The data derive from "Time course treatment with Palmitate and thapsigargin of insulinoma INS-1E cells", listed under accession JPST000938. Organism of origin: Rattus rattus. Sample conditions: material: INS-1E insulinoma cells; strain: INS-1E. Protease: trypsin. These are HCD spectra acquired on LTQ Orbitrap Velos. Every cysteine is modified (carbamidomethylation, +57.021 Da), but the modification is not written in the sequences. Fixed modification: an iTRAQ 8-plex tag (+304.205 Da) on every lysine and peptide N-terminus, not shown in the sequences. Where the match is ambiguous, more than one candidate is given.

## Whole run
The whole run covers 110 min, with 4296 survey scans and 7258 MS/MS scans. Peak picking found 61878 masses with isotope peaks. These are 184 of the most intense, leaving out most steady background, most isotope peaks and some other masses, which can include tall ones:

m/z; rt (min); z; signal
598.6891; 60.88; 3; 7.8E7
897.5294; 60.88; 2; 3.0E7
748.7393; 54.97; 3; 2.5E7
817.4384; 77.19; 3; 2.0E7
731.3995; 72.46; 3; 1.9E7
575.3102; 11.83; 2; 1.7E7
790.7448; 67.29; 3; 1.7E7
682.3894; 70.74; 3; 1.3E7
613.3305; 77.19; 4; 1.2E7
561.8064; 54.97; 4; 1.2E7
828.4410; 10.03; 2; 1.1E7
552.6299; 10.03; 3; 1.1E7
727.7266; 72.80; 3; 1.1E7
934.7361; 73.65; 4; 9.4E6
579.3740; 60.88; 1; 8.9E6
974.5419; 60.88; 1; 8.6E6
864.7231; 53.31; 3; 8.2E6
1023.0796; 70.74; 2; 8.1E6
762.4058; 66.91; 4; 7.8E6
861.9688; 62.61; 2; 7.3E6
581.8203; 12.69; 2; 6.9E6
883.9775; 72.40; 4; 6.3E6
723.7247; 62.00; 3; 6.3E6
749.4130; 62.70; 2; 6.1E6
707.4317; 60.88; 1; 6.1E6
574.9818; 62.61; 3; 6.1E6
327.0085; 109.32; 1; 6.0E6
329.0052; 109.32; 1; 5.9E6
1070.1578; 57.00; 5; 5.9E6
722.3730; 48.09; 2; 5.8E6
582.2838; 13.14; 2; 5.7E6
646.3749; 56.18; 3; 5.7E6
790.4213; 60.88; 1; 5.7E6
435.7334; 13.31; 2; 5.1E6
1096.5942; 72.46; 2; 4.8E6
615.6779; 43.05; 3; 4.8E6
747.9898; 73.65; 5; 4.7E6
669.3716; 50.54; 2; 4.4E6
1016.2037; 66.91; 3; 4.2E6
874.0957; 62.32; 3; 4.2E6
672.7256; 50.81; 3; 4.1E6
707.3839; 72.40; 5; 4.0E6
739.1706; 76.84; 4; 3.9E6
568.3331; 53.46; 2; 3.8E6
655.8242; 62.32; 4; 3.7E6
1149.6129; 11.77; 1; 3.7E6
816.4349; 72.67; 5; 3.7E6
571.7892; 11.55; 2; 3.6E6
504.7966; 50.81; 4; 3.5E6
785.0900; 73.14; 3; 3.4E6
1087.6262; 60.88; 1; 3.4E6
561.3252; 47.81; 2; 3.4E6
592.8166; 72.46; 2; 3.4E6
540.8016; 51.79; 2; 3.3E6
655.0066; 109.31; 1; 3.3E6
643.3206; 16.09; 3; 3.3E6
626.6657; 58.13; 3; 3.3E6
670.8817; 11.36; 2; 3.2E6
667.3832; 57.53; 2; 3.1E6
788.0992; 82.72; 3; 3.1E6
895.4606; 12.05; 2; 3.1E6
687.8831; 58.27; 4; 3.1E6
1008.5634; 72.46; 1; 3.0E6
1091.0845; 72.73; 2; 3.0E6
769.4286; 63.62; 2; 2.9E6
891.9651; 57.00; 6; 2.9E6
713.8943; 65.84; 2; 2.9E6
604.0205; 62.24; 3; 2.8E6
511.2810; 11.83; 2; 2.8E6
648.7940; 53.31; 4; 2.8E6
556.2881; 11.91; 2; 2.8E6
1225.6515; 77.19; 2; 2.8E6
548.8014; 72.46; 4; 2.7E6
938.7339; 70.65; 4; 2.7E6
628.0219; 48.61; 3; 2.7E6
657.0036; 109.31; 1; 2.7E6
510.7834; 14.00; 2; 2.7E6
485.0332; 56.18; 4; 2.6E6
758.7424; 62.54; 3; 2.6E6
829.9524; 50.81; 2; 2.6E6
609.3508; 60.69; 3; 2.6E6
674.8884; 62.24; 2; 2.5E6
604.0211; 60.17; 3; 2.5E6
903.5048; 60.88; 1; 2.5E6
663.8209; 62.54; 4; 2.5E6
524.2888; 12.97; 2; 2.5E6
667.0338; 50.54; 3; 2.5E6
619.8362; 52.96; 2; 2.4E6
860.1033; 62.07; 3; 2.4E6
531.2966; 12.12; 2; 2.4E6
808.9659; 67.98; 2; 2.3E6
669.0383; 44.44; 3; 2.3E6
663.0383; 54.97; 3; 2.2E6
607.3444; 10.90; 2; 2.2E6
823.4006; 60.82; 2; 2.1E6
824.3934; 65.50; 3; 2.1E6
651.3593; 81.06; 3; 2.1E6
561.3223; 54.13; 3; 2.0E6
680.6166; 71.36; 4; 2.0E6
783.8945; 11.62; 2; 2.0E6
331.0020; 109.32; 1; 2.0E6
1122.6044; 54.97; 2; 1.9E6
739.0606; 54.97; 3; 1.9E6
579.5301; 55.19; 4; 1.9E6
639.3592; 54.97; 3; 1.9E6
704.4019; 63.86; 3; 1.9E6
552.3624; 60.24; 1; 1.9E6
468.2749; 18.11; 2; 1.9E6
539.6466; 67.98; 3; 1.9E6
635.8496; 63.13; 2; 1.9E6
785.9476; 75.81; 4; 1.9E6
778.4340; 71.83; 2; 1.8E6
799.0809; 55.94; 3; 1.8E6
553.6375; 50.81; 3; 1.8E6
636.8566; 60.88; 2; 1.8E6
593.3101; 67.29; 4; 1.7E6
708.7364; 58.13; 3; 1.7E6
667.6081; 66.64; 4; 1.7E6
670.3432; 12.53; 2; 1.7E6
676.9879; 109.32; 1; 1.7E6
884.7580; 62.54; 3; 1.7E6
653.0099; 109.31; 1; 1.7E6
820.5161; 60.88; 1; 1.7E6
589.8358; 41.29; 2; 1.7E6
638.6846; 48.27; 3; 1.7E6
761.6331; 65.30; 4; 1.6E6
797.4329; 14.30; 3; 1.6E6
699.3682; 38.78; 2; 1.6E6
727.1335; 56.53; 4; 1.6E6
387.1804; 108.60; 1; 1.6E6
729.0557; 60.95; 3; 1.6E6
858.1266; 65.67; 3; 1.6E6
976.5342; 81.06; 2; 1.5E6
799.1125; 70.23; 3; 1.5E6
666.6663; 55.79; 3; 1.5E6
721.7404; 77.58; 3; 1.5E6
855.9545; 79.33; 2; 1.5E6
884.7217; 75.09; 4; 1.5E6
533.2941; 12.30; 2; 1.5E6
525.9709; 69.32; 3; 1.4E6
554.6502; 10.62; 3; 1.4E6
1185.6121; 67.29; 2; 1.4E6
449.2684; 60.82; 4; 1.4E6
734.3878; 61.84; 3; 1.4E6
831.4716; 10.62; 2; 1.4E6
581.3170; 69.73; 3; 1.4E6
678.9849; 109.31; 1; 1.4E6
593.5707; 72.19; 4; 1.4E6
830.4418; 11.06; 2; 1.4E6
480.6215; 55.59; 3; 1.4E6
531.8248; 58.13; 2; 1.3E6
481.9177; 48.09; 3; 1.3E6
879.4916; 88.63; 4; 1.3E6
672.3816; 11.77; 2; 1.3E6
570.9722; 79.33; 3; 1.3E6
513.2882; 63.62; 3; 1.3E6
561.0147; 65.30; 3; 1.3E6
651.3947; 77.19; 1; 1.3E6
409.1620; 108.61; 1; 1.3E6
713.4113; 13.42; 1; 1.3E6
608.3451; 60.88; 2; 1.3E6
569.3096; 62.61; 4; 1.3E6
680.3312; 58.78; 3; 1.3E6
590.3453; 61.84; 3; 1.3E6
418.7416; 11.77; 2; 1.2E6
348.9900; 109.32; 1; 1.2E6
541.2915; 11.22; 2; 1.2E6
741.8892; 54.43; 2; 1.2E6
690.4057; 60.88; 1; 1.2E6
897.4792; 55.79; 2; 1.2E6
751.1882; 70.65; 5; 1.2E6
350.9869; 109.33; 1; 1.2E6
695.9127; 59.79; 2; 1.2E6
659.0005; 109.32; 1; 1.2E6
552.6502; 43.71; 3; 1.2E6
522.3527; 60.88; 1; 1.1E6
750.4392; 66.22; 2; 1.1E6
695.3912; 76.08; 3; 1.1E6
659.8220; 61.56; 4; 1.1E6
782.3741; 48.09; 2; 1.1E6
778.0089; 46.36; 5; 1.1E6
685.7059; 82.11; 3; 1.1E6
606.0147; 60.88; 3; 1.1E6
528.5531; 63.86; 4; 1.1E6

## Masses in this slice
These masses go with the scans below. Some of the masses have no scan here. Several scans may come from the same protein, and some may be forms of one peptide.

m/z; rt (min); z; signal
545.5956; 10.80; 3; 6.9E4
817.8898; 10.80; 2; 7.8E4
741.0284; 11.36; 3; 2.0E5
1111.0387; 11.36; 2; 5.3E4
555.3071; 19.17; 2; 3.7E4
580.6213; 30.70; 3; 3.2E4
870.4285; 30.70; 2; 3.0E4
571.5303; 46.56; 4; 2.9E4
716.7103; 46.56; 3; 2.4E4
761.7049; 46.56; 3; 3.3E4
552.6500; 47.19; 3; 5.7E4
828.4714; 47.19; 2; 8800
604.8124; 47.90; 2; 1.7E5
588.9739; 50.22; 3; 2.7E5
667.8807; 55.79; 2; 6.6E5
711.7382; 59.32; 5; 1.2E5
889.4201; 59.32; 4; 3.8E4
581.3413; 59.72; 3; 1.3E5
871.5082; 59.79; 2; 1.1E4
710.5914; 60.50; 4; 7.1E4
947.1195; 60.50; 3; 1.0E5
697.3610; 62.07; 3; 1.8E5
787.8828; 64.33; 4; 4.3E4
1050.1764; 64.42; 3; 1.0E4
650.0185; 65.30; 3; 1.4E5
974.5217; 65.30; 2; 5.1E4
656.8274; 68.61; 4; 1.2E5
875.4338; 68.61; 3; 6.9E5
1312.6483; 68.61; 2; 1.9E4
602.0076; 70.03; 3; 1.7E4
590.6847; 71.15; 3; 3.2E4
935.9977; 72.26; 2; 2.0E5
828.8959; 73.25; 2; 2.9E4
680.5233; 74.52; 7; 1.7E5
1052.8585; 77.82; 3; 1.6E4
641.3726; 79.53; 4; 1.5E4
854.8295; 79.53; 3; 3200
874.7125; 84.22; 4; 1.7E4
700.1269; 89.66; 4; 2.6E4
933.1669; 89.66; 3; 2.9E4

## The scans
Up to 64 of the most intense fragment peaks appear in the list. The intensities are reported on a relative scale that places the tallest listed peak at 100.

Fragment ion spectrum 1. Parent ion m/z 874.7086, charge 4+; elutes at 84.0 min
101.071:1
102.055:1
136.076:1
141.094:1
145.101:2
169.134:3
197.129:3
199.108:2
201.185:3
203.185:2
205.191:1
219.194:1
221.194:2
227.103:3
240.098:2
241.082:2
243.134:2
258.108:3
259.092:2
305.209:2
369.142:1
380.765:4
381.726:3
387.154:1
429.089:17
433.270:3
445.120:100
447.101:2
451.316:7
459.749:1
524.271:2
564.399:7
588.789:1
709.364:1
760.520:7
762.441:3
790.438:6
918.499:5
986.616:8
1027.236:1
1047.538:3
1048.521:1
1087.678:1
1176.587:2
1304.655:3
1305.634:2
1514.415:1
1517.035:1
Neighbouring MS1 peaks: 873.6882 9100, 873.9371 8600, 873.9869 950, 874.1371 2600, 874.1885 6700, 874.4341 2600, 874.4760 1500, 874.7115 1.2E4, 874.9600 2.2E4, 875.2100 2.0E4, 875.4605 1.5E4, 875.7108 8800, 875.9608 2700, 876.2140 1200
Ions assigned: -
ID: not identified

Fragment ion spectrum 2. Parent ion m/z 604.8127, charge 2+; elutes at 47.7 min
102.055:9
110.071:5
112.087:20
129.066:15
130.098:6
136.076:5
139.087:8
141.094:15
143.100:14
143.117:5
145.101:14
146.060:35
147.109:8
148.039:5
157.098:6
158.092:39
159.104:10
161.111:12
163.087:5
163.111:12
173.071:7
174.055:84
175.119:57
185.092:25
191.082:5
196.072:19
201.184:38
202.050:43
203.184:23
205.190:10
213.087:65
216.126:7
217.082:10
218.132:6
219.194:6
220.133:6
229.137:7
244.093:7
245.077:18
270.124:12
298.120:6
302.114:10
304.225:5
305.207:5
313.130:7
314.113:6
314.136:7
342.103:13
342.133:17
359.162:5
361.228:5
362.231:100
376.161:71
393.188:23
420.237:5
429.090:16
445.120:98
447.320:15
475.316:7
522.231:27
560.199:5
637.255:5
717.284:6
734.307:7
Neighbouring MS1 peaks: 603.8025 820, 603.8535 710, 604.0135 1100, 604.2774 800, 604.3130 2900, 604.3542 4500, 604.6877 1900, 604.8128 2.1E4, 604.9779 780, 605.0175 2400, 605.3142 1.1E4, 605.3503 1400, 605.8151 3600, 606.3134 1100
Ions assigned: -
ID: unknown

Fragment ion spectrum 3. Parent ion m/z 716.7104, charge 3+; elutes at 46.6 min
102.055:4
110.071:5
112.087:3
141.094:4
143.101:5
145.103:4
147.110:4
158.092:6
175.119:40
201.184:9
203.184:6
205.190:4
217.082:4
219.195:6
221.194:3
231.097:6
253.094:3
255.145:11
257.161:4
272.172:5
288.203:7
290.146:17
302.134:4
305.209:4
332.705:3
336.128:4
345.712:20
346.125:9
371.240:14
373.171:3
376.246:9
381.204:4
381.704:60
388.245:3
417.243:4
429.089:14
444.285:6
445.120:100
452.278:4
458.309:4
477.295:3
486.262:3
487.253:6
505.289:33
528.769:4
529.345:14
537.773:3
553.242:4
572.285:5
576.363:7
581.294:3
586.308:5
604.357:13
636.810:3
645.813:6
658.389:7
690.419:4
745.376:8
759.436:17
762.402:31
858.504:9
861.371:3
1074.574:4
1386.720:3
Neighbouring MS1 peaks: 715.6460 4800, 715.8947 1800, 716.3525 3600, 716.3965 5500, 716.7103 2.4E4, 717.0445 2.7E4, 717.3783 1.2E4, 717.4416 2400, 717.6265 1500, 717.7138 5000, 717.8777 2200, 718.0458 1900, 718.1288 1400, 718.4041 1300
Ions assigned:
- y1, 175.12
- y4, 458.31
- y5, 529.35
- y6, 658.39
- y7, 759.44
- y8, 858.50
- y14, 1386.72
- b4, 762.40
- b4++, 381.70
- b7++, 487.25
- b8++, 537.77
- b9++, 581.29
- b10++, 645.81
- y1-NH3, 158.09
- y2-NH3, 257.16
- b4-NH3, 745.38
- b8-H2O++, 528.77
- b9-H2O++, 572.29
- b10-H2O++, 636.81
- p++, 1074.57
- internal TEA, 302.13
- internal TEAA, 373.17
- immonium E, 102.06
- immonium R-NH3, 112.09
- cleaved tag, 305.21
ID: REGDPGGTSEVTEAALVR (confidence 0.99)
From: Tubulin gamma complex component 3 (Tubgcp3, A0A8I6GLP6, Rattus norvegicus)

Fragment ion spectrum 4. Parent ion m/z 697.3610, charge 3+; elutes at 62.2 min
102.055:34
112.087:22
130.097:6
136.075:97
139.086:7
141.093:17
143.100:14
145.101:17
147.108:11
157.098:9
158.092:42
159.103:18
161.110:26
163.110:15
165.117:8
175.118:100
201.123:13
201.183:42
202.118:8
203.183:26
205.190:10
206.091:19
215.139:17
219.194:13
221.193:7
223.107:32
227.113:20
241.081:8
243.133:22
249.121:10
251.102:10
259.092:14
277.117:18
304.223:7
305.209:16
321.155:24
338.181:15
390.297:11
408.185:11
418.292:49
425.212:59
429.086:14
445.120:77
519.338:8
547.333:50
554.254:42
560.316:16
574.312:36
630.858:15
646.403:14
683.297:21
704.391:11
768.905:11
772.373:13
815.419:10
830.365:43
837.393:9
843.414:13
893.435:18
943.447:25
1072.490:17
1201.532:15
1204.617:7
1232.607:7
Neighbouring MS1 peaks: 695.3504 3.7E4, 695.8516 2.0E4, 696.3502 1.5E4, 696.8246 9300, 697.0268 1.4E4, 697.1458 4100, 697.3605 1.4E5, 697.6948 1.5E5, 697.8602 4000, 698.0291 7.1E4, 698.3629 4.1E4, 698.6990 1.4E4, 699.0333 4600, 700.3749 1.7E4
Ions assigned:
- y1, 175.12
- y2, 338.18
- y3, 425.21
- y4, 554.25
- y5, 683.30
- y6, 830.37
- y7, 943.45
- y8, 1072.49
- y9, 1201.53
- y12++, 772.37
- b1, 418.29
- b2, 547.33
- b3, 646.40
- b7++, 574.31
- b8++, 630.86
- b9++, 704.39
- b10++, 768.91
- y1-NH3, 158.09
- y2-NH3, 321.16
- y3-NH3, 408.19
- a1, 390.30
- a2, 519.34
- internal EI-CO, 215.14
- internal SY-CO, 223.11
- internal EE-H2O, 241.08
- internal EI, 243.13
- internal FE-CO, 249.12
- internal SY, 251.10
- internal EE, 259.09
- internal FE, 277.12
- immonium E, 102.06
- immonium R-NH3, 112.09
- immonium Y, 136.08
- cleaved tag, 305.21
ID: IEVSREEIFEESYR (confidence 0.99)
From: HECT-type E3 ubiquitin transferase (Smurf2, A0A8I5ZUV2, Rattus norvegicus)

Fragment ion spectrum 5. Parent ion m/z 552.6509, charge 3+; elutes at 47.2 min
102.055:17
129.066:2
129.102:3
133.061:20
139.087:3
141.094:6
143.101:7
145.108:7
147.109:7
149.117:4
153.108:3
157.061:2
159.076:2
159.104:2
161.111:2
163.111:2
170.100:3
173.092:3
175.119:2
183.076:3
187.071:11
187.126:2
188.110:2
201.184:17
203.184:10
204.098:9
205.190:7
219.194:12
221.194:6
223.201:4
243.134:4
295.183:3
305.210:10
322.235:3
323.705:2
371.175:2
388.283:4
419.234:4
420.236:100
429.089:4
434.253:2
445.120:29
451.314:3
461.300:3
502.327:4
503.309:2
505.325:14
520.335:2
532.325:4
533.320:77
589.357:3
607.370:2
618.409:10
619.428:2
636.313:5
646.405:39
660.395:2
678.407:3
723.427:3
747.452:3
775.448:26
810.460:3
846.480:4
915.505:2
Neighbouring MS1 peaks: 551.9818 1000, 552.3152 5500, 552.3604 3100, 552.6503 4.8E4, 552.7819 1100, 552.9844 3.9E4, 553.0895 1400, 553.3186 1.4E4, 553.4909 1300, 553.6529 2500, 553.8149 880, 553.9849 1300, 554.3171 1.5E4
Ions assigned:
- y1, 133.06
- y2, 204.10
- y4, 723.43
- y5, 810.46
- b1, 420.24
- b2, 533.32
- b3, 646.41
- b4, 775.45
- b5, 846.48
- y2-NH3, 187.07
- b6-H2O, 915.51
- a2, 505.33
- a3, 618.41
- a4, 747.45
- internal AS, 159.08
- internal LE, 243.13
- internal SK-H2O, 502.33
- internal SK, 520.34
- internal SSK-H2O, 589.36
- internal SSK, 607.37
- internal ASSK, 678.41
- immonium E, 102.06
- cleaved tag, 305.21
ID: DLLEASSKAN (confidence 0.99)
From: DnaJ heat shock protein family (Hsp40) member C15 (Dnajc15, A0A8I6ASF9, Rattus norvegicus)

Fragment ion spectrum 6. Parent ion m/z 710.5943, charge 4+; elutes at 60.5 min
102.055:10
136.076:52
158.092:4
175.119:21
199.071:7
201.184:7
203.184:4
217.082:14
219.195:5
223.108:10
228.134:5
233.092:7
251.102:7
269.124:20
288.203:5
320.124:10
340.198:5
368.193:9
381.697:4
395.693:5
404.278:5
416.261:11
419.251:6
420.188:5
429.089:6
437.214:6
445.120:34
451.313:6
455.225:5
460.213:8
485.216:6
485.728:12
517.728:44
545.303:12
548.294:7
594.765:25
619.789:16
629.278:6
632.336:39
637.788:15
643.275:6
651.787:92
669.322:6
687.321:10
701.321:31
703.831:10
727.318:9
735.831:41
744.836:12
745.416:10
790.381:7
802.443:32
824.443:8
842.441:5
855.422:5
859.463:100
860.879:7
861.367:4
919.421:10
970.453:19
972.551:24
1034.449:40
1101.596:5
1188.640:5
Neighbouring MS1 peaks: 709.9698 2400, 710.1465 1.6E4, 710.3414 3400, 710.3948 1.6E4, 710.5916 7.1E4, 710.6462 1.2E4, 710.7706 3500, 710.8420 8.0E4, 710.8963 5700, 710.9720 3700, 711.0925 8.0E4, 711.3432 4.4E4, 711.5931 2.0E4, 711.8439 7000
Ions assigned:
- y1, 175.12
- y2, 288.20
- y3, 416.26
- y4, 545.30
- y5, 632.34
- y6, 745.42
- y7, 802.44
- y8, 859.46
- y9, 972.55
- y10, 1101.60
- b1, 419.25
- b4, 790.38
- b4++, 395.69
- b5, 919.42
- b5++, 460.21
- b6, 1034.45
- b6++, 517.73
- b8++, 594.77
- b9++, 651.79
- b10++, 701.32
- b11++, 744.84
- y1-NH3, 158.09
- y8-NH3, 842.44
- b5-CH4SO, 855.42
- b6-CH4SO, 970.45
- b9-NH3++, 643.28
- b11-H2O++, 735.83
- b13-H2O++, 860.88
- b13-NH3++, 861.37
- internal SE-H2O, 199.07
- internal SE, 217.08
- internal SY-CO, 223.11
- internal IGG, 228.13
- internal SY-H2O, 233.09
- internal SY, 251.10
- internal PGN, 269.12
- internal PGNV, 368.19
- internal PGNVS, 455.23
- immonium E, 102.06
- immonium Y, 136.08
ID: NM(ox)SHEDPGNVSYSEIGGLSEQIR (confidence 0.90); alternatively NMSH(ox)EDPGNVSYSEIGGLSEQIR (confidence 0.05)
The doubt is over which residue is modified.
From: 26S proteasome regulatory subunit 10B (Psmc6, A6KDZ6, Rattus norvegicus)

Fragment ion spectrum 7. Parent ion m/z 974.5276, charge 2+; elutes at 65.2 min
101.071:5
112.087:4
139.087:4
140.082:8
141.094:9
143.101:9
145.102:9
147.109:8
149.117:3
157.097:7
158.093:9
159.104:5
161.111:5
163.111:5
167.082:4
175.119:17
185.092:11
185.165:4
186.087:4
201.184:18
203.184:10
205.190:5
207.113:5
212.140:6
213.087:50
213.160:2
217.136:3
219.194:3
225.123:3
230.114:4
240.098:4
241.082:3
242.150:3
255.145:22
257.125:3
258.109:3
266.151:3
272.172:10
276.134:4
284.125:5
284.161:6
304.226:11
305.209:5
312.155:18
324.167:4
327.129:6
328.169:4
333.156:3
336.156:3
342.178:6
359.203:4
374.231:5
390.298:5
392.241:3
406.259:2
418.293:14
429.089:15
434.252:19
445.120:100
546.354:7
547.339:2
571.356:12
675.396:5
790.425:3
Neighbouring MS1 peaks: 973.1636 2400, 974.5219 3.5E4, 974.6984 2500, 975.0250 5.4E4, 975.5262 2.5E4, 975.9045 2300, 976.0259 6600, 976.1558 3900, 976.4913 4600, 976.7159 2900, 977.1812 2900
Ions assigned:
- y1, 175.12
- y2, 272.17
- y3, 359.20
- y5, 571.36
- b1, 418.29
- b2, 546.35
- b3, 675.40
- y1-NH3, 158.09
- y2-NH3, 255.15
- y3-NH3, 342.18
- a1, 390.30
- immonium Q, 101.07
- immonium R-NH3, 112.09
- cleaved tag, 305.21
ID: LQESFQGAPDVISPR (confidence 0.99)
From: Tripartite motif-containing protein 46 (Trim46, A0A0G2JXN2, Rattus norvegicus)

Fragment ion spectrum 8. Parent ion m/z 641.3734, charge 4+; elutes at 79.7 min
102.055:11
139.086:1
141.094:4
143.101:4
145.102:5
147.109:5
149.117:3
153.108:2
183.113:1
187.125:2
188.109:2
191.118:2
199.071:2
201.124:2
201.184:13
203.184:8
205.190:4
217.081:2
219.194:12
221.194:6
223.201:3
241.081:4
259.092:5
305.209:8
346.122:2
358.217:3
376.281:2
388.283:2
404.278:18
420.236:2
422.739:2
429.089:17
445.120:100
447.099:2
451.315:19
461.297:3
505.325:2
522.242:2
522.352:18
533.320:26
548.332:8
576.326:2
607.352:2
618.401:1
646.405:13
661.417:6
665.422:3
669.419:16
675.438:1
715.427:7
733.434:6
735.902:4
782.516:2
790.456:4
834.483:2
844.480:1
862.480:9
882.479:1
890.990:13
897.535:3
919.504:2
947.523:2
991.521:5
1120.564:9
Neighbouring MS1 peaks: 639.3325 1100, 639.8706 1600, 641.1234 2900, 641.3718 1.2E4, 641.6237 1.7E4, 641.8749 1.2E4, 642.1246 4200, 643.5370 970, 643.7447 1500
Ions assigned:
- y1, 451.32
- y2, 522.35
- y3, 669.42
- y4, 782.52
- y5, 897.54
- y6++, 665.42
- b1, 404.28
- b2, 533.32
- b3, 646.41
- b4, 733.43
- b5, 862.48
- b6, 991.52
- b7, 1120.56
- b10++, 890.99
- b11++, 947.52
- b4-H2O, 715.43
- b5-H2O, 844.48
- b10-NH3++, 882.48
- a1, 376.28
- a2, 505.33
- a3, 618.40
- a5, 834.48
- internal SEE, 346.12
- internal LKD, 661.42
- internal ELK, 675.44
- internal ELKD, 790.46
- immonium E, 102.06
- cleaved tag, 305.21
ID: VELSEEELKDLFAK (confidence 0.99)
From: X-ray repair cross-complementing protein 6 (G22p1, Q8VIB1, Rattus norvegicus)

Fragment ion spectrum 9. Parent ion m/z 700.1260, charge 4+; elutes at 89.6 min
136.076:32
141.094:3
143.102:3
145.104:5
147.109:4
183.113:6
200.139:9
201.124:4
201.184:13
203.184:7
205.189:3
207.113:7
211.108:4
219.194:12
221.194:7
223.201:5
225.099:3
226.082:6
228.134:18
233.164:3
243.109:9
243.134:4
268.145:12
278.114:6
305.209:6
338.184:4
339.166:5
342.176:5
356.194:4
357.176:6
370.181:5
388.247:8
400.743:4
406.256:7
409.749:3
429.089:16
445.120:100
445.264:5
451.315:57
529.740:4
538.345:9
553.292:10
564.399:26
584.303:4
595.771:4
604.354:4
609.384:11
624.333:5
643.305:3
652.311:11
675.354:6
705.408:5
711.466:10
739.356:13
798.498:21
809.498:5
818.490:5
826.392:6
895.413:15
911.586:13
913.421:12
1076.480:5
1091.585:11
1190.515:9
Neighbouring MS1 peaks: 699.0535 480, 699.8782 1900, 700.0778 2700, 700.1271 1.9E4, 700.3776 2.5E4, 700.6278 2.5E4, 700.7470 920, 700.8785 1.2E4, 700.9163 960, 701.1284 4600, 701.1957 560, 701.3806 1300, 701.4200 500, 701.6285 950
Ions assigned:
- y1, 451.32
- y2, 564.40
- y3, 711.47
- y4, 798.50
- y5, 911.59
- b1, 406.26
- b2, 553.29
- b3, 624.33
- b4, 739.36
- b5, 826.39
- b6, 913.42
- b7, 1076.48
- b8, 1190.52
- b4-CH4SO, 675.35
- b6-H2O, 895.41
- internal NLE-H2O, 339.17
- internal VQN, 342.18
- internal QNI, 356.19
- internal NLE, 357.18
- immonium Y, 136.08
- cleaved tag, 305.21
ID: TM(ox)ADSSYNLEVQNILSFLK (confidence 0.99)
From: FERM domain containing kindlin 2 (Fermt2, A0A8I6G699, Rattus norvegicus)

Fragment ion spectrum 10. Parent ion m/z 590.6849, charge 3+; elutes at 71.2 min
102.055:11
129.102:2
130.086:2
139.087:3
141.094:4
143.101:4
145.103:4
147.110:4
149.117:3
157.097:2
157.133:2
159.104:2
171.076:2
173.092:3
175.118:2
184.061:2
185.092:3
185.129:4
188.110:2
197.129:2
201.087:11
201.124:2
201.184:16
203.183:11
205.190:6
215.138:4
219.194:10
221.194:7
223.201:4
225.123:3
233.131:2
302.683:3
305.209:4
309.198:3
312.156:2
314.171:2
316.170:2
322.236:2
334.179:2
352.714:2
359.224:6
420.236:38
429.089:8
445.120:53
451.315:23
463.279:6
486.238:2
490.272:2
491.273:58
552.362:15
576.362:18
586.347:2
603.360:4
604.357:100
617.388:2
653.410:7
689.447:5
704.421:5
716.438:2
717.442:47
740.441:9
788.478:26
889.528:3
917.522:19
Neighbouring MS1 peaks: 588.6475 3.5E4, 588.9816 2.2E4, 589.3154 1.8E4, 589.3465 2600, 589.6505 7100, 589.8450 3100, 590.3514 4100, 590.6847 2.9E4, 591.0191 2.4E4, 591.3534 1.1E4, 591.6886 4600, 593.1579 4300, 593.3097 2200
Ions assigned:
- y1, 451.32
- y2, 552.36
- y3, 653.41
- y4, 740.44
- b1, 420.24
- b2, 491.27
- b3, 604.36
- b4, 717.44
- b5, 788.48
- b6, 917.52
- b3-H2O, 586.35
- a2, 463.28
- a3, 576.36
- a4, 689.45
- a6, 889.53
- internal AL-CO, 157.13
- internal AE-CO, 173.09
- internal AL, 185.13
- internal AE, 201.09
- internal LS, 201.12
- internal LAE, 314.17
- immonium E, 102.06
- cleaved tag, 305.21
ID: DALLAELSTTK (confidence 0.99)
From: Early endosome antigen 1 (Eea1, A0A8I6AIN6, Rattus norvegicus)

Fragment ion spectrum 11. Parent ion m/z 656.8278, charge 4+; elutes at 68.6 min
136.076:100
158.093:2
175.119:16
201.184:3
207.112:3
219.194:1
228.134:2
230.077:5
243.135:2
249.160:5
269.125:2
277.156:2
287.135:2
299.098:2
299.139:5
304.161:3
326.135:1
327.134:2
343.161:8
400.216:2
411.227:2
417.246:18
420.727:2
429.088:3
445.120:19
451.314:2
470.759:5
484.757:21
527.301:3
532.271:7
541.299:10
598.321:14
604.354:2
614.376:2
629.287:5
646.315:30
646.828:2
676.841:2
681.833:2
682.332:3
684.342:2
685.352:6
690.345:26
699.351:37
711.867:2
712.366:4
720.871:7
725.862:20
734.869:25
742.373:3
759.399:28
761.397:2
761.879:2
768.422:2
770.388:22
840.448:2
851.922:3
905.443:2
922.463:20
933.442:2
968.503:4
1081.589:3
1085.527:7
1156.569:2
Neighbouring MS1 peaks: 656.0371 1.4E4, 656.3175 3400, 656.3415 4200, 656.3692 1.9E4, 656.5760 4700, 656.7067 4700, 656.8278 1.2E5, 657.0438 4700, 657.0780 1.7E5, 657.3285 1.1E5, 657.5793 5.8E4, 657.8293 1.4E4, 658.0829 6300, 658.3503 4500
Ions assigned:
- y1, 175.12
- y2, 304.16
- y3, 417.25
- y4, 532.27
- y5, 646.32
- y6, 759.40
- y7, 922.46
- y8, 1085.53
- y9, 1156.57
- b4, 840.45
- b4++, 420.73
- b5, 968.50
- b5++, 484.76
- b6, 1081.59
- b6++, 541.30
- b7++, 598.32
- b9++, 699.35
- b10++, 734.87
- b11++, 770.39
- b12++, 851.92
- b13++, 933.44
- y1-NH3, 158.09
- y2-NH3, 287.14
- y3-NH3, 400.22
- y5-NH3, 629.29
- y6-NH3, 742.37
- y7-NH3, 905.44
- b8-H2O++, 646.83
- b9-H2O++, 690.35
- b10-H2O++, 725.86
- b11-NH3++, 761.88
- internal LN, 228.13
- internal ND, 230.08
- internal LE, 243.14
- internal YL-CO, 249.16
- internal YL, 277.16
- internal YY-CO, 299.14
- internal YY, 327.13
- internal LND, 343.16
- immonium Y, 136.08
ID: SREYQLNDSAAYYLNDLER (confidence 0.99)
From: Guanine nucleotide-binding protein G(i) subunit alpha-2 (Gnai2, P04897, Rattus norvegicus)

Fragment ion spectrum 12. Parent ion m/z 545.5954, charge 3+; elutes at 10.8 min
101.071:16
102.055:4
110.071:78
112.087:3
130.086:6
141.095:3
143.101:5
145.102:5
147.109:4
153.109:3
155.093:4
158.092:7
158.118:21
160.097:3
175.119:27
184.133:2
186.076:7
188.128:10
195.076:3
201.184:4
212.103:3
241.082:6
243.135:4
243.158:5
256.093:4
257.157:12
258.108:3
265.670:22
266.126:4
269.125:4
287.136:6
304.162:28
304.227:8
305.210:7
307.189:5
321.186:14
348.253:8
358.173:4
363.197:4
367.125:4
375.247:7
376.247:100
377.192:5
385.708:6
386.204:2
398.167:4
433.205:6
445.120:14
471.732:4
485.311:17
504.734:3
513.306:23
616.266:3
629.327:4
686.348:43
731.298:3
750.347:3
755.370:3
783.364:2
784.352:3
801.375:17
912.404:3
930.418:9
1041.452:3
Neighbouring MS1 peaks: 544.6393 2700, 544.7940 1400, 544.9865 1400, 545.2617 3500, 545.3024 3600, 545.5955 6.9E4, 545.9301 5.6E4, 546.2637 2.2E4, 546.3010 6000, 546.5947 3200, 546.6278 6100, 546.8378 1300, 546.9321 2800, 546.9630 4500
Ions assigned:
- y1, 175.12
- y2, 304.16
- y3, 433.21
- y6, 750.35
- b1, 376.25
- b2, 513.31
- b2++, 257.16
- b3++, 321.19
- b4++, 385.71
- b6++, 471.73
- y1-NH3, 158.09
- y2-NH3, 287.14
- y5-CH4SO, 629.33
- y6-CH4SO, 686.35
- y7-CH4SO, 801.38
- y8-CH4SO, 930.42
- b4-NH3++, 377.19
- a1, 348.25
- a2, 485.31
- internal LE, 243.14
- internal QE, 258.11
- internal HQ, 266.13
- immonium Q, 101.07
- immonium E, 102.06
- immonium H, 110.07
- immonium R-NH3, 112.09
- cleaved tag, 305.21
- b4++ 13C, 386.20
ID: AHQEN(deam)GM(ox)LEER (confidence 0.90)
From: non-specific serine/threonine protein kinase (Pak4, F7FL63, Rattus norvegicus)

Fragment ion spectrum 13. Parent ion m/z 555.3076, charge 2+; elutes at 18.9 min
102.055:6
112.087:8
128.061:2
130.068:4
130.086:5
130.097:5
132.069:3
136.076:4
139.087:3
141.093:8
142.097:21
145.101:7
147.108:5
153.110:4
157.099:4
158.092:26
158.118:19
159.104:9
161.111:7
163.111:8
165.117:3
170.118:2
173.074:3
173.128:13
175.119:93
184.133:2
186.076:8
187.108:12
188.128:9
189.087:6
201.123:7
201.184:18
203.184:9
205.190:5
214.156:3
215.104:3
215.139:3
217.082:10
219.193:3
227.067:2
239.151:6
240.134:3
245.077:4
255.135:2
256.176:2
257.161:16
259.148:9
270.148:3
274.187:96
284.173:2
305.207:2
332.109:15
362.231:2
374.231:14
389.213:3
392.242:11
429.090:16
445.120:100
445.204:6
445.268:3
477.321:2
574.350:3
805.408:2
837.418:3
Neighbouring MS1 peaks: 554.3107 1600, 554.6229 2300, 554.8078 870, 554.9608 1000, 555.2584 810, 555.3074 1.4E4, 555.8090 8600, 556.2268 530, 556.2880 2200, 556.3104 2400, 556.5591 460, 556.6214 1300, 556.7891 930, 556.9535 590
Ions assigned:
- y1, 175.12
- y2, 274.19
- y3, 389.21
- b1, 392.24
- y1-NH3, 158.09
- y2-H2O, 256.18
- y2-NH3, 257.16
- b3-H2O, 574.35
- a2, 477.32
- internal SED, 332.11
- immonium E, 102.06
- immonium R-NH3, 112.09
- cleaved tag, 305.21
ID: SLSEDVR (confidence 0.98)
From: Transmembrane protein 131 (Tmem131, A0A8I5ZM29, Rattus norvegicus)

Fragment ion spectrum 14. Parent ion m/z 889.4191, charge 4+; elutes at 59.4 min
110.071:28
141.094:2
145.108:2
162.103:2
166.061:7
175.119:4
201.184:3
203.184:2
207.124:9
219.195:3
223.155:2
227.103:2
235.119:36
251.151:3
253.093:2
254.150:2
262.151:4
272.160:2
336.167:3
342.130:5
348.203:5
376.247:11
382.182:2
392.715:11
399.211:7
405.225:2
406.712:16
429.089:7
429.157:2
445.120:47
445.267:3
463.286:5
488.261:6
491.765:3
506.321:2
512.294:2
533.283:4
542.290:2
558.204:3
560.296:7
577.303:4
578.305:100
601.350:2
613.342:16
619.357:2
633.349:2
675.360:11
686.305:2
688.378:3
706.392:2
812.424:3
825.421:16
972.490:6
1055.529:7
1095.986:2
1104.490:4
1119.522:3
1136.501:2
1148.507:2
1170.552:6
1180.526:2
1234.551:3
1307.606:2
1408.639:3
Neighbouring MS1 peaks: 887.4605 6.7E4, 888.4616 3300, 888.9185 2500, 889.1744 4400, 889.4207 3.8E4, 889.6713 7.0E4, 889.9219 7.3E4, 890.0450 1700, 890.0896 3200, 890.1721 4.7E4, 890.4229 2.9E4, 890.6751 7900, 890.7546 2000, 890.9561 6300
Ions assigned:
- y1, 175.12
- y2, 262.15
- y3, 399.21
- y4, 512.29
- y5, 613.34
- y7, 825.42
- y8, 972.49
- y9, 1119.52
- y10, 1234.55
- y11++, 686.31
- y19++, 1136.50
- b1, 376.25
- b2, 463.29
- b3, 578.31
- b4, 675.36
- b5, 812.42
- b5++, 406.71
- b7++, 491.77
- b8++, 542.29
- y3-NH3, 382.18
- y9-CH4SO, 1055.53
- y10-CH4SO, 1170.55
- y11-CH4SO, 1307.61
- y19-CH4SO++, 1104.49
- b2-H2O, 445.27
- b3-H2O, 560.30
- b8-H2O++, 533.28
- b10-H2O++, 633.35
- internal PH-CO, 207.12
- internal HL-CO, 223.16
- internal PE, 227.10
- internal PH, 235.12
- internal HL, 251.15
- internal HD, 253.09
- internal LGT-H2O, 254.15
- internal LGT, 272.16
- internal PED, 342.13
- internal PHL, 348.20
- internal PHLG, 405.23
- internal SPED, 429.16
- internal PEDSE, 558.20
- internal PHLGTL, 619.36
- immonium H, 110.07
ID: ASDPHLGTLSPEDSELETHDM(ox)FPDTIHSR (confidence 0.99)
From: Mitogen-activated protein kinase kinase kinase kinase (Map4k2, A6HZG5, Rattus norvegicus)

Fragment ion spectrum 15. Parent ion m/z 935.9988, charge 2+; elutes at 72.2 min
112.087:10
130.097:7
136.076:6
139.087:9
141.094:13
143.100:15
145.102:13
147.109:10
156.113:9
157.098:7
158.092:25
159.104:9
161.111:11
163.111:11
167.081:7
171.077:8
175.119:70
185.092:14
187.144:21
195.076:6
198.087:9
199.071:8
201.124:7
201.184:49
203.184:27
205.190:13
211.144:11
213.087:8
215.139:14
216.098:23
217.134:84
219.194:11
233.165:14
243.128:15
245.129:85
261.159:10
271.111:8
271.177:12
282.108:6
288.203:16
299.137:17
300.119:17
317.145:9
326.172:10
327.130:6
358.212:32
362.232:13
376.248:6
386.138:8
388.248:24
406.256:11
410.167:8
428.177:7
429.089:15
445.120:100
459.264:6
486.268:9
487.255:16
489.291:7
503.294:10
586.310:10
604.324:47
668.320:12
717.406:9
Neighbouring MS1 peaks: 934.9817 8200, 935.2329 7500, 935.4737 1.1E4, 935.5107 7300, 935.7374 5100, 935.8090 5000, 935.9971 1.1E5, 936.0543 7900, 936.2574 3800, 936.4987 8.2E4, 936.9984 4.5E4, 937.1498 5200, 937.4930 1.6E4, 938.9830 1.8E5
Ions assigned:
- y1, 175.12
- y2, 288.20
- y4, 503.29
- b1, 406.26
- b3, 668.32
- y1-NH3, 158.09
- y2-NH3, 271.18
- y4-NH3, 486.27
- b2-CH4SO, 489.29
- b3-CH4SO, 604.32
- b4-CH4SO, 717.41
- immonium R-NH3, 112.09
ID: TM(ox)DLPFLETNTLR (confidence 0.99)
From: 1-phosphatidylinositol 4,5-bisphosphate phosphodiesterase gamma-1 (Plcg1, P10686, Rattus norvegicus)

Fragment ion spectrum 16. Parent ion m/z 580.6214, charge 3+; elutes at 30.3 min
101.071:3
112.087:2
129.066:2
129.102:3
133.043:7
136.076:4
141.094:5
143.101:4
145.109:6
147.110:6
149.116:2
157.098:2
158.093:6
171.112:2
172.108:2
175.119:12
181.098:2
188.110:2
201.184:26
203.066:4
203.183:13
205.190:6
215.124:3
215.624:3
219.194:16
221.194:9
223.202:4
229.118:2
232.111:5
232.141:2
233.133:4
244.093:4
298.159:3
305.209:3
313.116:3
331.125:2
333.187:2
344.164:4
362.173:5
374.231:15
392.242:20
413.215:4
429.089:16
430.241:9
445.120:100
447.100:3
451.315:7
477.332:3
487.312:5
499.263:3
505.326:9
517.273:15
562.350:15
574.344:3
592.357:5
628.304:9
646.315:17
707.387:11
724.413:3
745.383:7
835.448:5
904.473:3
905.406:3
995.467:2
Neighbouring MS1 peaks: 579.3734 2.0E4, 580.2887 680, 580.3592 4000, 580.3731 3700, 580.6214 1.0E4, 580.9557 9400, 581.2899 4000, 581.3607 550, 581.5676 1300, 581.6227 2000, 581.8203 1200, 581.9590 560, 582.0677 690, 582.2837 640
Ions assigned:
- y1, 175.12
- y2, 232.14
- y3, 333.19
- y4, 430.24
- y4++, 215.62
- y5, 517.27
- y6, 646.32
- y7, 745.38
- y8, 905.41
- b1, 392.24
- b2, 505.33
- b3, 592.36
- b4, 707.39
- b5, 835.45
- b6, 995.47
- y1-NH3, 158.09
- y4-NH3, 413.22
- y5-H2O, 499.26
- y6-H2O, 628.30
- b2-H2O, 487.31
- b3-H2O, 574.34
- a2, 477.33
- internal SDQ-H2O, 313.12
- internal SDQ, 331.13
- immonium Q, 101.07
- immonium R-NH3, 112.09
- immonium C(cam), 133.04
- cleaved tag, 305.21
ID: SISDQCVESPTGR (confidence 0.99)
From: Sphingomyelin phosphodiesterase 4 (Smpd4, A0A8I6B4V4, Rattus norvegicus)

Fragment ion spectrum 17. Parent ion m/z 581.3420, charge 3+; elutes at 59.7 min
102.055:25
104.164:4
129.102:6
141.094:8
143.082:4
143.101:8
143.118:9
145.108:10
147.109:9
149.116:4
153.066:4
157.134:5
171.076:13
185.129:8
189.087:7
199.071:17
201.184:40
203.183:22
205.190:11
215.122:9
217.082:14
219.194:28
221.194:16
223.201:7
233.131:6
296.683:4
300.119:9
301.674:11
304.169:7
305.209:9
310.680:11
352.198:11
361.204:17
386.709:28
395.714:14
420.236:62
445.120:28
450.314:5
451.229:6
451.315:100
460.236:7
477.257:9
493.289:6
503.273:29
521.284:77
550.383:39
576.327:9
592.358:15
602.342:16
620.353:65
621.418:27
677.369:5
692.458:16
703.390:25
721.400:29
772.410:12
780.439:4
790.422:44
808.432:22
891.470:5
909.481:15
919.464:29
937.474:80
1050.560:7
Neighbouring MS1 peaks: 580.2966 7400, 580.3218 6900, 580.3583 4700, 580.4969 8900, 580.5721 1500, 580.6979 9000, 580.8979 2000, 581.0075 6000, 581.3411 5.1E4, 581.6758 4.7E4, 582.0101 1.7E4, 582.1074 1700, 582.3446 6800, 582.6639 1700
Ions assigned:
- y1, 451.32
- y2, 550.38
- y3, 621.42
- y4, 692.46
- b1, 420.24
- b2, 521.28
- b3, 620.35
- b4, 721.40
- b5, 808.43
- b6, 937.47
- b7, 1050.56
- b2-H2O, 503.27
- b3-H2O, 602.34
- b4-H2O, 703.39
- b5-H2O, 790.42
- b6-H2O, 919.46
- a2, 493.29
- a3, 592.36
- a5, 780.44
- a6, 909.48
- internal AA, 143.08
- internal LA-CO, 157.13
- internal TS-H2O, 171.08
- internal LA, 185.13
- internal TS, 189.09
- internal SE-H2O, 199.07
- internal SE, 217.08
- immonium E, 102.06
- cleaved tag, 305.21
ID: DTVTSELAAVK (confidence 0.99)
From: Mitogen-activated protein kinase kinase kinase kinase (Map4k2, A6HZG5, Rattus norvegicus)

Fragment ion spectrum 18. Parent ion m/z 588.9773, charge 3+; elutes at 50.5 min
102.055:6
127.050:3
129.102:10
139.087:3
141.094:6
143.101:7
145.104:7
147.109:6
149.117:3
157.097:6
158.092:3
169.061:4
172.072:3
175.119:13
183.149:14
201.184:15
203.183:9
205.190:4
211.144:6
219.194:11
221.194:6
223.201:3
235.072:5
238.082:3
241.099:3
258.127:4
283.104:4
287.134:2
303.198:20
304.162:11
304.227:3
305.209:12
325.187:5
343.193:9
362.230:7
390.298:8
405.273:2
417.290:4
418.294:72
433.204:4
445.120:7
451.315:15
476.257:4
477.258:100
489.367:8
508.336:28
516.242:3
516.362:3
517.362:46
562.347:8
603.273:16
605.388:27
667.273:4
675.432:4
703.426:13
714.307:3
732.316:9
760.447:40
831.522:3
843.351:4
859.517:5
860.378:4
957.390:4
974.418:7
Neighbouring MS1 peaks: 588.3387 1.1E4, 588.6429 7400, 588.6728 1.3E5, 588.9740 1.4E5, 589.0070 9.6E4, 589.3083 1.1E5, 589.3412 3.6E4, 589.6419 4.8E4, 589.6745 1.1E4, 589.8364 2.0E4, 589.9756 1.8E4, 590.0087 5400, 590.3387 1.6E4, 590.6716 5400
Ions assigned: -
ID: not identified

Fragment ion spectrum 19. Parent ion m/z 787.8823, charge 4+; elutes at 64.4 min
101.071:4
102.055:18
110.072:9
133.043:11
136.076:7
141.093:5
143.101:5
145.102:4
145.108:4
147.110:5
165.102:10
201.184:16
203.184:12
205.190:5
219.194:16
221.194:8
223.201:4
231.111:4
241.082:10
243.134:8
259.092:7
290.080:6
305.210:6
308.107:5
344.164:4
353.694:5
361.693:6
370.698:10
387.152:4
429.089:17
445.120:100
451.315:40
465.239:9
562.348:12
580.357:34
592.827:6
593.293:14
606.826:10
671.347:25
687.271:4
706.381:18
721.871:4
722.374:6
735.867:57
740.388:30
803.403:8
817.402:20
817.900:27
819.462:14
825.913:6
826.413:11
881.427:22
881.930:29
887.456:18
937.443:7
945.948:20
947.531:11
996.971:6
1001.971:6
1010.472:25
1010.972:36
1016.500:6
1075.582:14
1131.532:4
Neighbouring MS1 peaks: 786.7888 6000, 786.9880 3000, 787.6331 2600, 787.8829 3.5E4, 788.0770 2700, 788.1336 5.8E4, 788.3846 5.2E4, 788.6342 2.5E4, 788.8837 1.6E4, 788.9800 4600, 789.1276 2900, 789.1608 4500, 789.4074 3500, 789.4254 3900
Ions assigned:
- y1, 451.32
- y2, 580.36
- y3, 740.39
- y3++, 370.70
- y4, 887.46
- y5, 1016.50
- b1, 465.24
- b2, 593.29
- b3, 706.38
- b4, 819.46
- b5, 947.53
- b6, 1075.58
- b7++, 606.83
- b8++, 671.35
- b9++, 735.87
- b10++, 817.40
- b11++, 881.43
- b12++, 945.95
- b13++, 1010.47
- b15++, 1131.53
- y2-H2O, 562.35
- y3-H2O, 722.37
- y3-H2O++, 361.69
- b12-NH3++, 937.44
- b13-NH3++, 1001.97
- internal EE-H2O, 241.08
- internal EL, 243.13
- internal EE, 259.09
- internal CE, 290.08
- internal FC, 308.11
- internal QEE, 387.15
- immonium Q, 101.07
- immonium E, 102.06
- immonium H, 110.07
- immonium C(cam), 133.04
- immonium Y, 136.08
- cleaved tag, 305.21
- b10++ 13C, 817.90
- b11++ 13C, 881.93
- b13++ 13C, 1010.97
ID: CQLLQQHEEYQEELEFCEK (confidence 0.99)
From: HSPA (Hsp70) binding protein 1 (Hspbp1, A0ABK0KY14, Rattus norvegicus)

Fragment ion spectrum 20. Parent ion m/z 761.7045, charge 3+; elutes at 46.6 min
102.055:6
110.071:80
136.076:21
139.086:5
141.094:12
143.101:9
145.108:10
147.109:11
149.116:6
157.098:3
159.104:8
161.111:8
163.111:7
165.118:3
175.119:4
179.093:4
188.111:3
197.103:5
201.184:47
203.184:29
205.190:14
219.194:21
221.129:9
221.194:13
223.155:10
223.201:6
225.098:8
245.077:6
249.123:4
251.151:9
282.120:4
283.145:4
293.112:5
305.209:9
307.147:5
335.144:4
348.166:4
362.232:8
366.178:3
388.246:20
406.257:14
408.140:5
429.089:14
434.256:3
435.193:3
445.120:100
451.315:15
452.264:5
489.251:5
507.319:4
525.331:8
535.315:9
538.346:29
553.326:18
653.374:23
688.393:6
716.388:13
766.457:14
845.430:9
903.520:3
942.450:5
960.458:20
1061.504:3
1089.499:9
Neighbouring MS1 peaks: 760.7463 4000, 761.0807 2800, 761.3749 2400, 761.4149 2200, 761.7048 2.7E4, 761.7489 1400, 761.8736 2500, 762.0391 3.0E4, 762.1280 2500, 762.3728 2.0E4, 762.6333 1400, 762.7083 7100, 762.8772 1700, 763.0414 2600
Ions assigned:
- y1, 451.32
- y2, 538.35
- y3, 653.37
- y4, 766.46
- y5, 903.52
- y5++, 452.26
- b1, 406.26
- b2, 553.33
- b3, 716.39
- b4, 845.43
- b5, 960.46
- b6, 1089.50
- b2-H2O, 535.32
- b5-H2O, 942.45
- a2, 525.33
- a3, 688.39
- a6, 1061.50
- internal GSH, 282.12
- internal HLD, 366.18
- internal YED, 408.14
- immonium E, 102.06
- immonium H, 110.07
- immonium Y, 136.08
- cleaved tag, 305.21
ID: TFYEDEM(ox)GSHLDSK (confidence 0.99)
From: A kinase (PRKA) anchor protein 8-like (Akap8l, A0A9K3Y6N0, Rattus norvegicus)

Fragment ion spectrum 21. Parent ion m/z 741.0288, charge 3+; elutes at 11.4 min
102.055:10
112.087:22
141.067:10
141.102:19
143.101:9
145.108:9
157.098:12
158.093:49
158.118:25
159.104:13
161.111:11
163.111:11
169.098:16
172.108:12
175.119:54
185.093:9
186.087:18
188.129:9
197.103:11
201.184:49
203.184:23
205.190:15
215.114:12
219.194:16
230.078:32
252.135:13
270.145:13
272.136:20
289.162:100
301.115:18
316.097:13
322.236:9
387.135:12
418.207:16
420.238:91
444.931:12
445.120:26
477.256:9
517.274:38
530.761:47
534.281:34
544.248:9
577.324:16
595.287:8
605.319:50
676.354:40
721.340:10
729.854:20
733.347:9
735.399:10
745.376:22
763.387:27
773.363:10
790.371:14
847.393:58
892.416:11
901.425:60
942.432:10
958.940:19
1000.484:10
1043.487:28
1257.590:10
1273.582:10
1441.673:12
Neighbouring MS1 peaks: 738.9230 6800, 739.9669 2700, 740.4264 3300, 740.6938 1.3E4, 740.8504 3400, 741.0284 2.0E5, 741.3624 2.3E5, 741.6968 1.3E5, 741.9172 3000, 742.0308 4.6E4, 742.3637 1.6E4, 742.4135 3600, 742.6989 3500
Ions assigned:
- y1, 175.12
- y3, 289.16
- y4, 418.21
- y5, 517.27
- y7, 733.35
- y8, 790.37
- y9, 847.39
- y11++, 530.76
- y12++, 595.29
- y15++, 729.85
- y16++, 773.36
- y20++, 901.43
- b1, 420.24
- b2, 477.26
- b3, 534.28
- b4, 605.32
- b5, 676.35
- b6, 763.39
- y1-NH3, 158.09
- y2-NH3, 215.11
- y3-NH3, 272.14
- y11-NH3, 1043.49
- y13-NH3, 1273.58
- y15-NH3, 1441.67
- y15-NH3++, 721.34
- y20-H2O++, 892.42
- b6-H2O, 745.38
- a4, 577.32
- a6, 735.40
- internal PA-CO, 141.10
- internal SP-CO, 157.10
- internal PA, 169.10
- internal SP, 185.09
- internal GGA, 186.09
- internal PAT-H2O, 252.14
- internal PAT, 270.15
- immonium E, 102.06
- immonium R-NH3, 112.09
ID: DGGAASPATEGRGGSEVEGGR (confidence 0.99)
From: Cytoplasmic linker associated protein 1 (Clasp1, F1LNQ9, Rattus norvegicus)

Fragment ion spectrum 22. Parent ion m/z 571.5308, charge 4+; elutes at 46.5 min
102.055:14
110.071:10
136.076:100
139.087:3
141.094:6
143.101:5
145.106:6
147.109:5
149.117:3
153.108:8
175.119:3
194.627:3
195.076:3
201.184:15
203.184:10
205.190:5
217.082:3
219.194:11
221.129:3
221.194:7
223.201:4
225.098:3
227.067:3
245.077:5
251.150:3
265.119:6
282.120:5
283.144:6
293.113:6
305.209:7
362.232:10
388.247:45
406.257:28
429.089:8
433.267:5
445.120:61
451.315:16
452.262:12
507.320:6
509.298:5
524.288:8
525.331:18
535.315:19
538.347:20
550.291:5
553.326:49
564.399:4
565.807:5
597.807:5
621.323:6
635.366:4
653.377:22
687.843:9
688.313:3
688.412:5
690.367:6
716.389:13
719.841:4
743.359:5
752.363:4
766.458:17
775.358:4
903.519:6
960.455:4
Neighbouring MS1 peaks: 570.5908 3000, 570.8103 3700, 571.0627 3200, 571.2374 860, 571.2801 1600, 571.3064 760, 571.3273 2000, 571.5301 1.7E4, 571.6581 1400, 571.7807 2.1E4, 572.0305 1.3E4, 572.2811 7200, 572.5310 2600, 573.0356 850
Same neutral mass as scan 20, in a different charge state and at about the same time. Shared peaks include scan 20's b3, b5, y1, y2, y3, y4, y5 and y5++.
Ions assigned:
- y1, 451.32
- y2, 538.35
- y3, 653.38
- y4, 766.46
- y5, 903.52
- y5++, 452.26
- y7++, 524.29
- y8++, 597.81
- y10++, 719.84
- b1, 406.26
- b2, 553.33
- b3, 716.39
- b5, 960.46
- y3-H2O, 635.37
- y8-CH4SO++, 565.81
- y10-CH4SO++, 687.84
- y11-H2O++, 775.36
- b2-H2O, 535.32
- a2, 525.33
- internal ED-CO, 217.08
- internal SH, 225.10
- internal ED-H2O, 227.07
- internal ED, 245.08
- internal HL, 251.15
- internal YE-CO, 265.12
- internal GSH, 282.12
- internal YE, 293.11
- immonium E, 102.06
- immonium H, 110.07
- immonium Y, 136.08
- cleaved tag, 305.21
ID: TFYEDEM(ox)GSHLDSK (confidence 0.99)
From: A kinase (PRKA) anchor protein 8-like (Akap8l, A0A9K3Y6N0, Rattus norvegicus)

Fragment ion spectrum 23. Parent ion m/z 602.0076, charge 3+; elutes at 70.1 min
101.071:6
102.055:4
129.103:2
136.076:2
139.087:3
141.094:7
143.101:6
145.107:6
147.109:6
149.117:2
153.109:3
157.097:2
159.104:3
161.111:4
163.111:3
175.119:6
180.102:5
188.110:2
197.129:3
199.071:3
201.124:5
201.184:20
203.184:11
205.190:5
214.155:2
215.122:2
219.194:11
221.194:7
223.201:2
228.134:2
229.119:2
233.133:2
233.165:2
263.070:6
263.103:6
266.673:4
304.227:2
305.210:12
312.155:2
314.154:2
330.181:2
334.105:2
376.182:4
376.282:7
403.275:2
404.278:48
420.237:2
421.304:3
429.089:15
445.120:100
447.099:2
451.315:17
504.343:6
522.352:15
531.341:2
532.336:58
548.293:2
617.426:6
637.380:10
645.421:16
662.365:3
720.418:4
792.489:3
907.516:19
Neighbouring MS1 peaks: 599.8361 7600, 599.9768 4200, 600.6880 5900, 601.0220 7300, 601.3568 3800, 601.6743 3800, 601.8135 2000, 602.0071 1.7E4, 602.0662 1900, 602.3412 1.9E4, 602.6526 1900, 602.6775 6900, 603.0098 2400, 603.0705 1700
Ions assigned:
- y1, 451.32
- y2, 522.35
- y3, 637.38
- b1, 404.28
- b2, 532.34
- b3, 645.42
- b4, 792.49
- b5, 907.52
- y4-CH4SO, 720.42
- a1, 376.28
- a2, 504.34
- a3, 617.43
- internal M(ox)DA, 334.11
- internal IFD, 376.18
- immonium Q, 101.07
- cleaved tag, 305.21
ID: VQIFDLM(ox)DAK (confidence 0.99)
From: Serine/threonine-protein kinase Nek7 (Nek7, D3ZBE5, Rattus norvegicus)

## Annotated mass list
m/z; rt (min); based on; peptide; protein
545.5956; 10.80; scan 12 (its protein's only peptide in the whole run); AHQEN(deam)GM(ox)LEER; Pak4 (rests on one peptide)
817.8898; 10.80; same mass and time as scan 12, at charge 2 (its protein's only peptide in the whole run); AHQEN(deam)GM(ox)LEER; Pak4 (rests on one peptide)
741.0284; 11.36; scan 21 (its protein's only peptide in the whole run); DGGAASPATEGRGGSEVEGGR; Clasp1 (rests on one peptide)
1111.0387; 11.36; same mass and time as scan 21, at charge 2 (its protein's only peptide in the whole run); DGGAASPATEGRGGSEVEGGR; Clasp1 (rests on one peptide)
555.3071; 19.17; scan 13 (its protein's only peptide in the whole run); SLSEDVR; Tmem131 (rests on one peptide)
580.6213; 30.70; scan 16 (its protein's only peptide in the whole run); SISDQCVESPTGR; Smpd4 (rests on one peptide)
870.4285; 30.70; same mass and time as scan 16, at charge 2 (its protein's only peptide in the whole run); SISDQCVESPTGR; Smpd4 (rests on one peptide)
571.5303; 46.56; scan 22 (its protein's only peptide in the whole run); TFYEDEM(ox)GSHLDSK; Akap8l (rests on one peptide)
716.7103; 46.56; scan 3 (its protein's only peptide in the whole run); REGDPGGTSEVTEAALVR; Tubgcp3 (rests on one peptide)
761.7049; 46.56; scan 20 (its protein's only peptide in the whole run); TFYEDEM(ox)GSHLDSK; Akap8l (rests on one peptide)
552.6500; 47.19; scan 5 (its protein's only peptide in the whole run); DLLEASSKAN; Dnajc15 (rests on one peptide)
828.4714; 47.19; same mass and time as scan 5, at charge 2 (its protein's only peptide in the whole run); DLLEASSKAN; Dnajc15 (rests on one peptide)
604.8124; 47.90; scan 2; unlabelled; -
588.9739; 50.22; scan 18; unlabelled; -
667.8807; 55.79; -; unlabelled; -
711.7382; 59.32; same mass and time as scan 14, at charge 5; ASDPHLGTLSPEDSELETHDM(ox)FPDTIHSR; Map4k2
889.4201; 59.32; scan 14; ASDPHLGTLSPEDSELETHDM(ox)FPDTIHSR; Map4k2
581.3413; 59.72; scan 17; DTVTSELAAVK; Map4k2
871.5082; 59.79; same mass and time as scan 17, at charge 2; DTVTSELAAVK; Map4k2
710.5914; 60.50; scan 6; NM(ox)SHEDPGNVSYSEIGGLSEQIR (site uncertain); Psmc6
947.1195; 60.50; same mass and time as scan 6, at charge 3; NM(ox)SHEDPGNVSYSEIGGLSEQIR (site uncertain); Psmc6
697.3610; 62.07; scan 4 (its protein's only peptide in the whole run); IEVSREEIFEESYR; Smurf2 (rests on one peptide)
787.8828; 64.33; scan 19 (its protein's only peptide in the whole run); CQLLQQHEEYQEELEFCEK; Hspbp1 (rests on one peptide)
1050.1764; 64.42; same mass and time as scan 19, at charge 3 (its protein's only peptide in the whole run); CQLLQQHEEYQEELEFCEK; Hspbp1 (rests on one peptide)
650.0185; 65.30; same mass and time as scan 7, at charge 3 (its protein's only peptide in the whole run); LQESFQGAPDVISPR; Trim46 (rests on one peptide)
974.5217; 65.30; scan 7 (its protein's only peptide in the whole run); LQESFQGAPDVISPR; Trim46 (rests on one peptide)
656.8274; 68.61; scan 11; SREYQLNDSAAYYLNDLER; Gnai2
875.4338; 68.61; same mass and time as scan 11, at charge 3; SREYQLNDSAAYYLNDLER; Gnai2
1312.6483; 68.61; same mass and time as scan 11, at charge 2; SREYQLNDSAAYYLNDLER; Gnai2
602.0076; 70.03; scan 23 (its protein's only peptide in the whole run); VQIFDLM(ox)DAK; Nek7 (rests on one peptide)
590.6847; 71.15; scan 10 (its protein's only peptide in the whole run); DALLAELSTTK; Eea1 (rests on one peptide)
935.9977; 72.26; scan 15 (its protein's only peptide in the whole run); TM(ox)DLPFLETNTLR; Plcg1 (rests on one peptide)
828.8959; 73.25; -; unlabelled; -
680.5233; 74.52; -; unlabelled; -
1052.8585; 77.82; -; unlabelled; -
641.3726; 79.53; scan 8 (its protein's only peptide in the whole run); VELSEEELKDLFAK; G22p1 (rests on one peptide)
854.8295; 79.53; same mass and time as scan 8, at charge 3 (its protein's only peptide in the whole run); VELSEEELKDLFAK; G22p1 (rests on one peptide)
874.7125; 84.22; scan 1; unlabelled; -
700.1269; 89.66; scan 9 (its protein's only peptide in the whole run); TM(ox)ADSSYNLEVQNILSFLK; Fermt2 (rests on one peptide)
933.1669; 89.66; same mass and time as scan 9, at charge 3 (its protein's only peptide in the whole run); TM(ox)ADSSYNLEVQNILSFLK; Fermt2 (rests on one peptide)

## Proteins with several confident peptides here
- Scans 14 and 17: 2 peptides of Mitogen-activated protein kinase kinase kinase kinase (Map4k2, A6HZG5, Rattus norvegicus). These scans cover residues 35-45 and 289-317 of its 821 residues.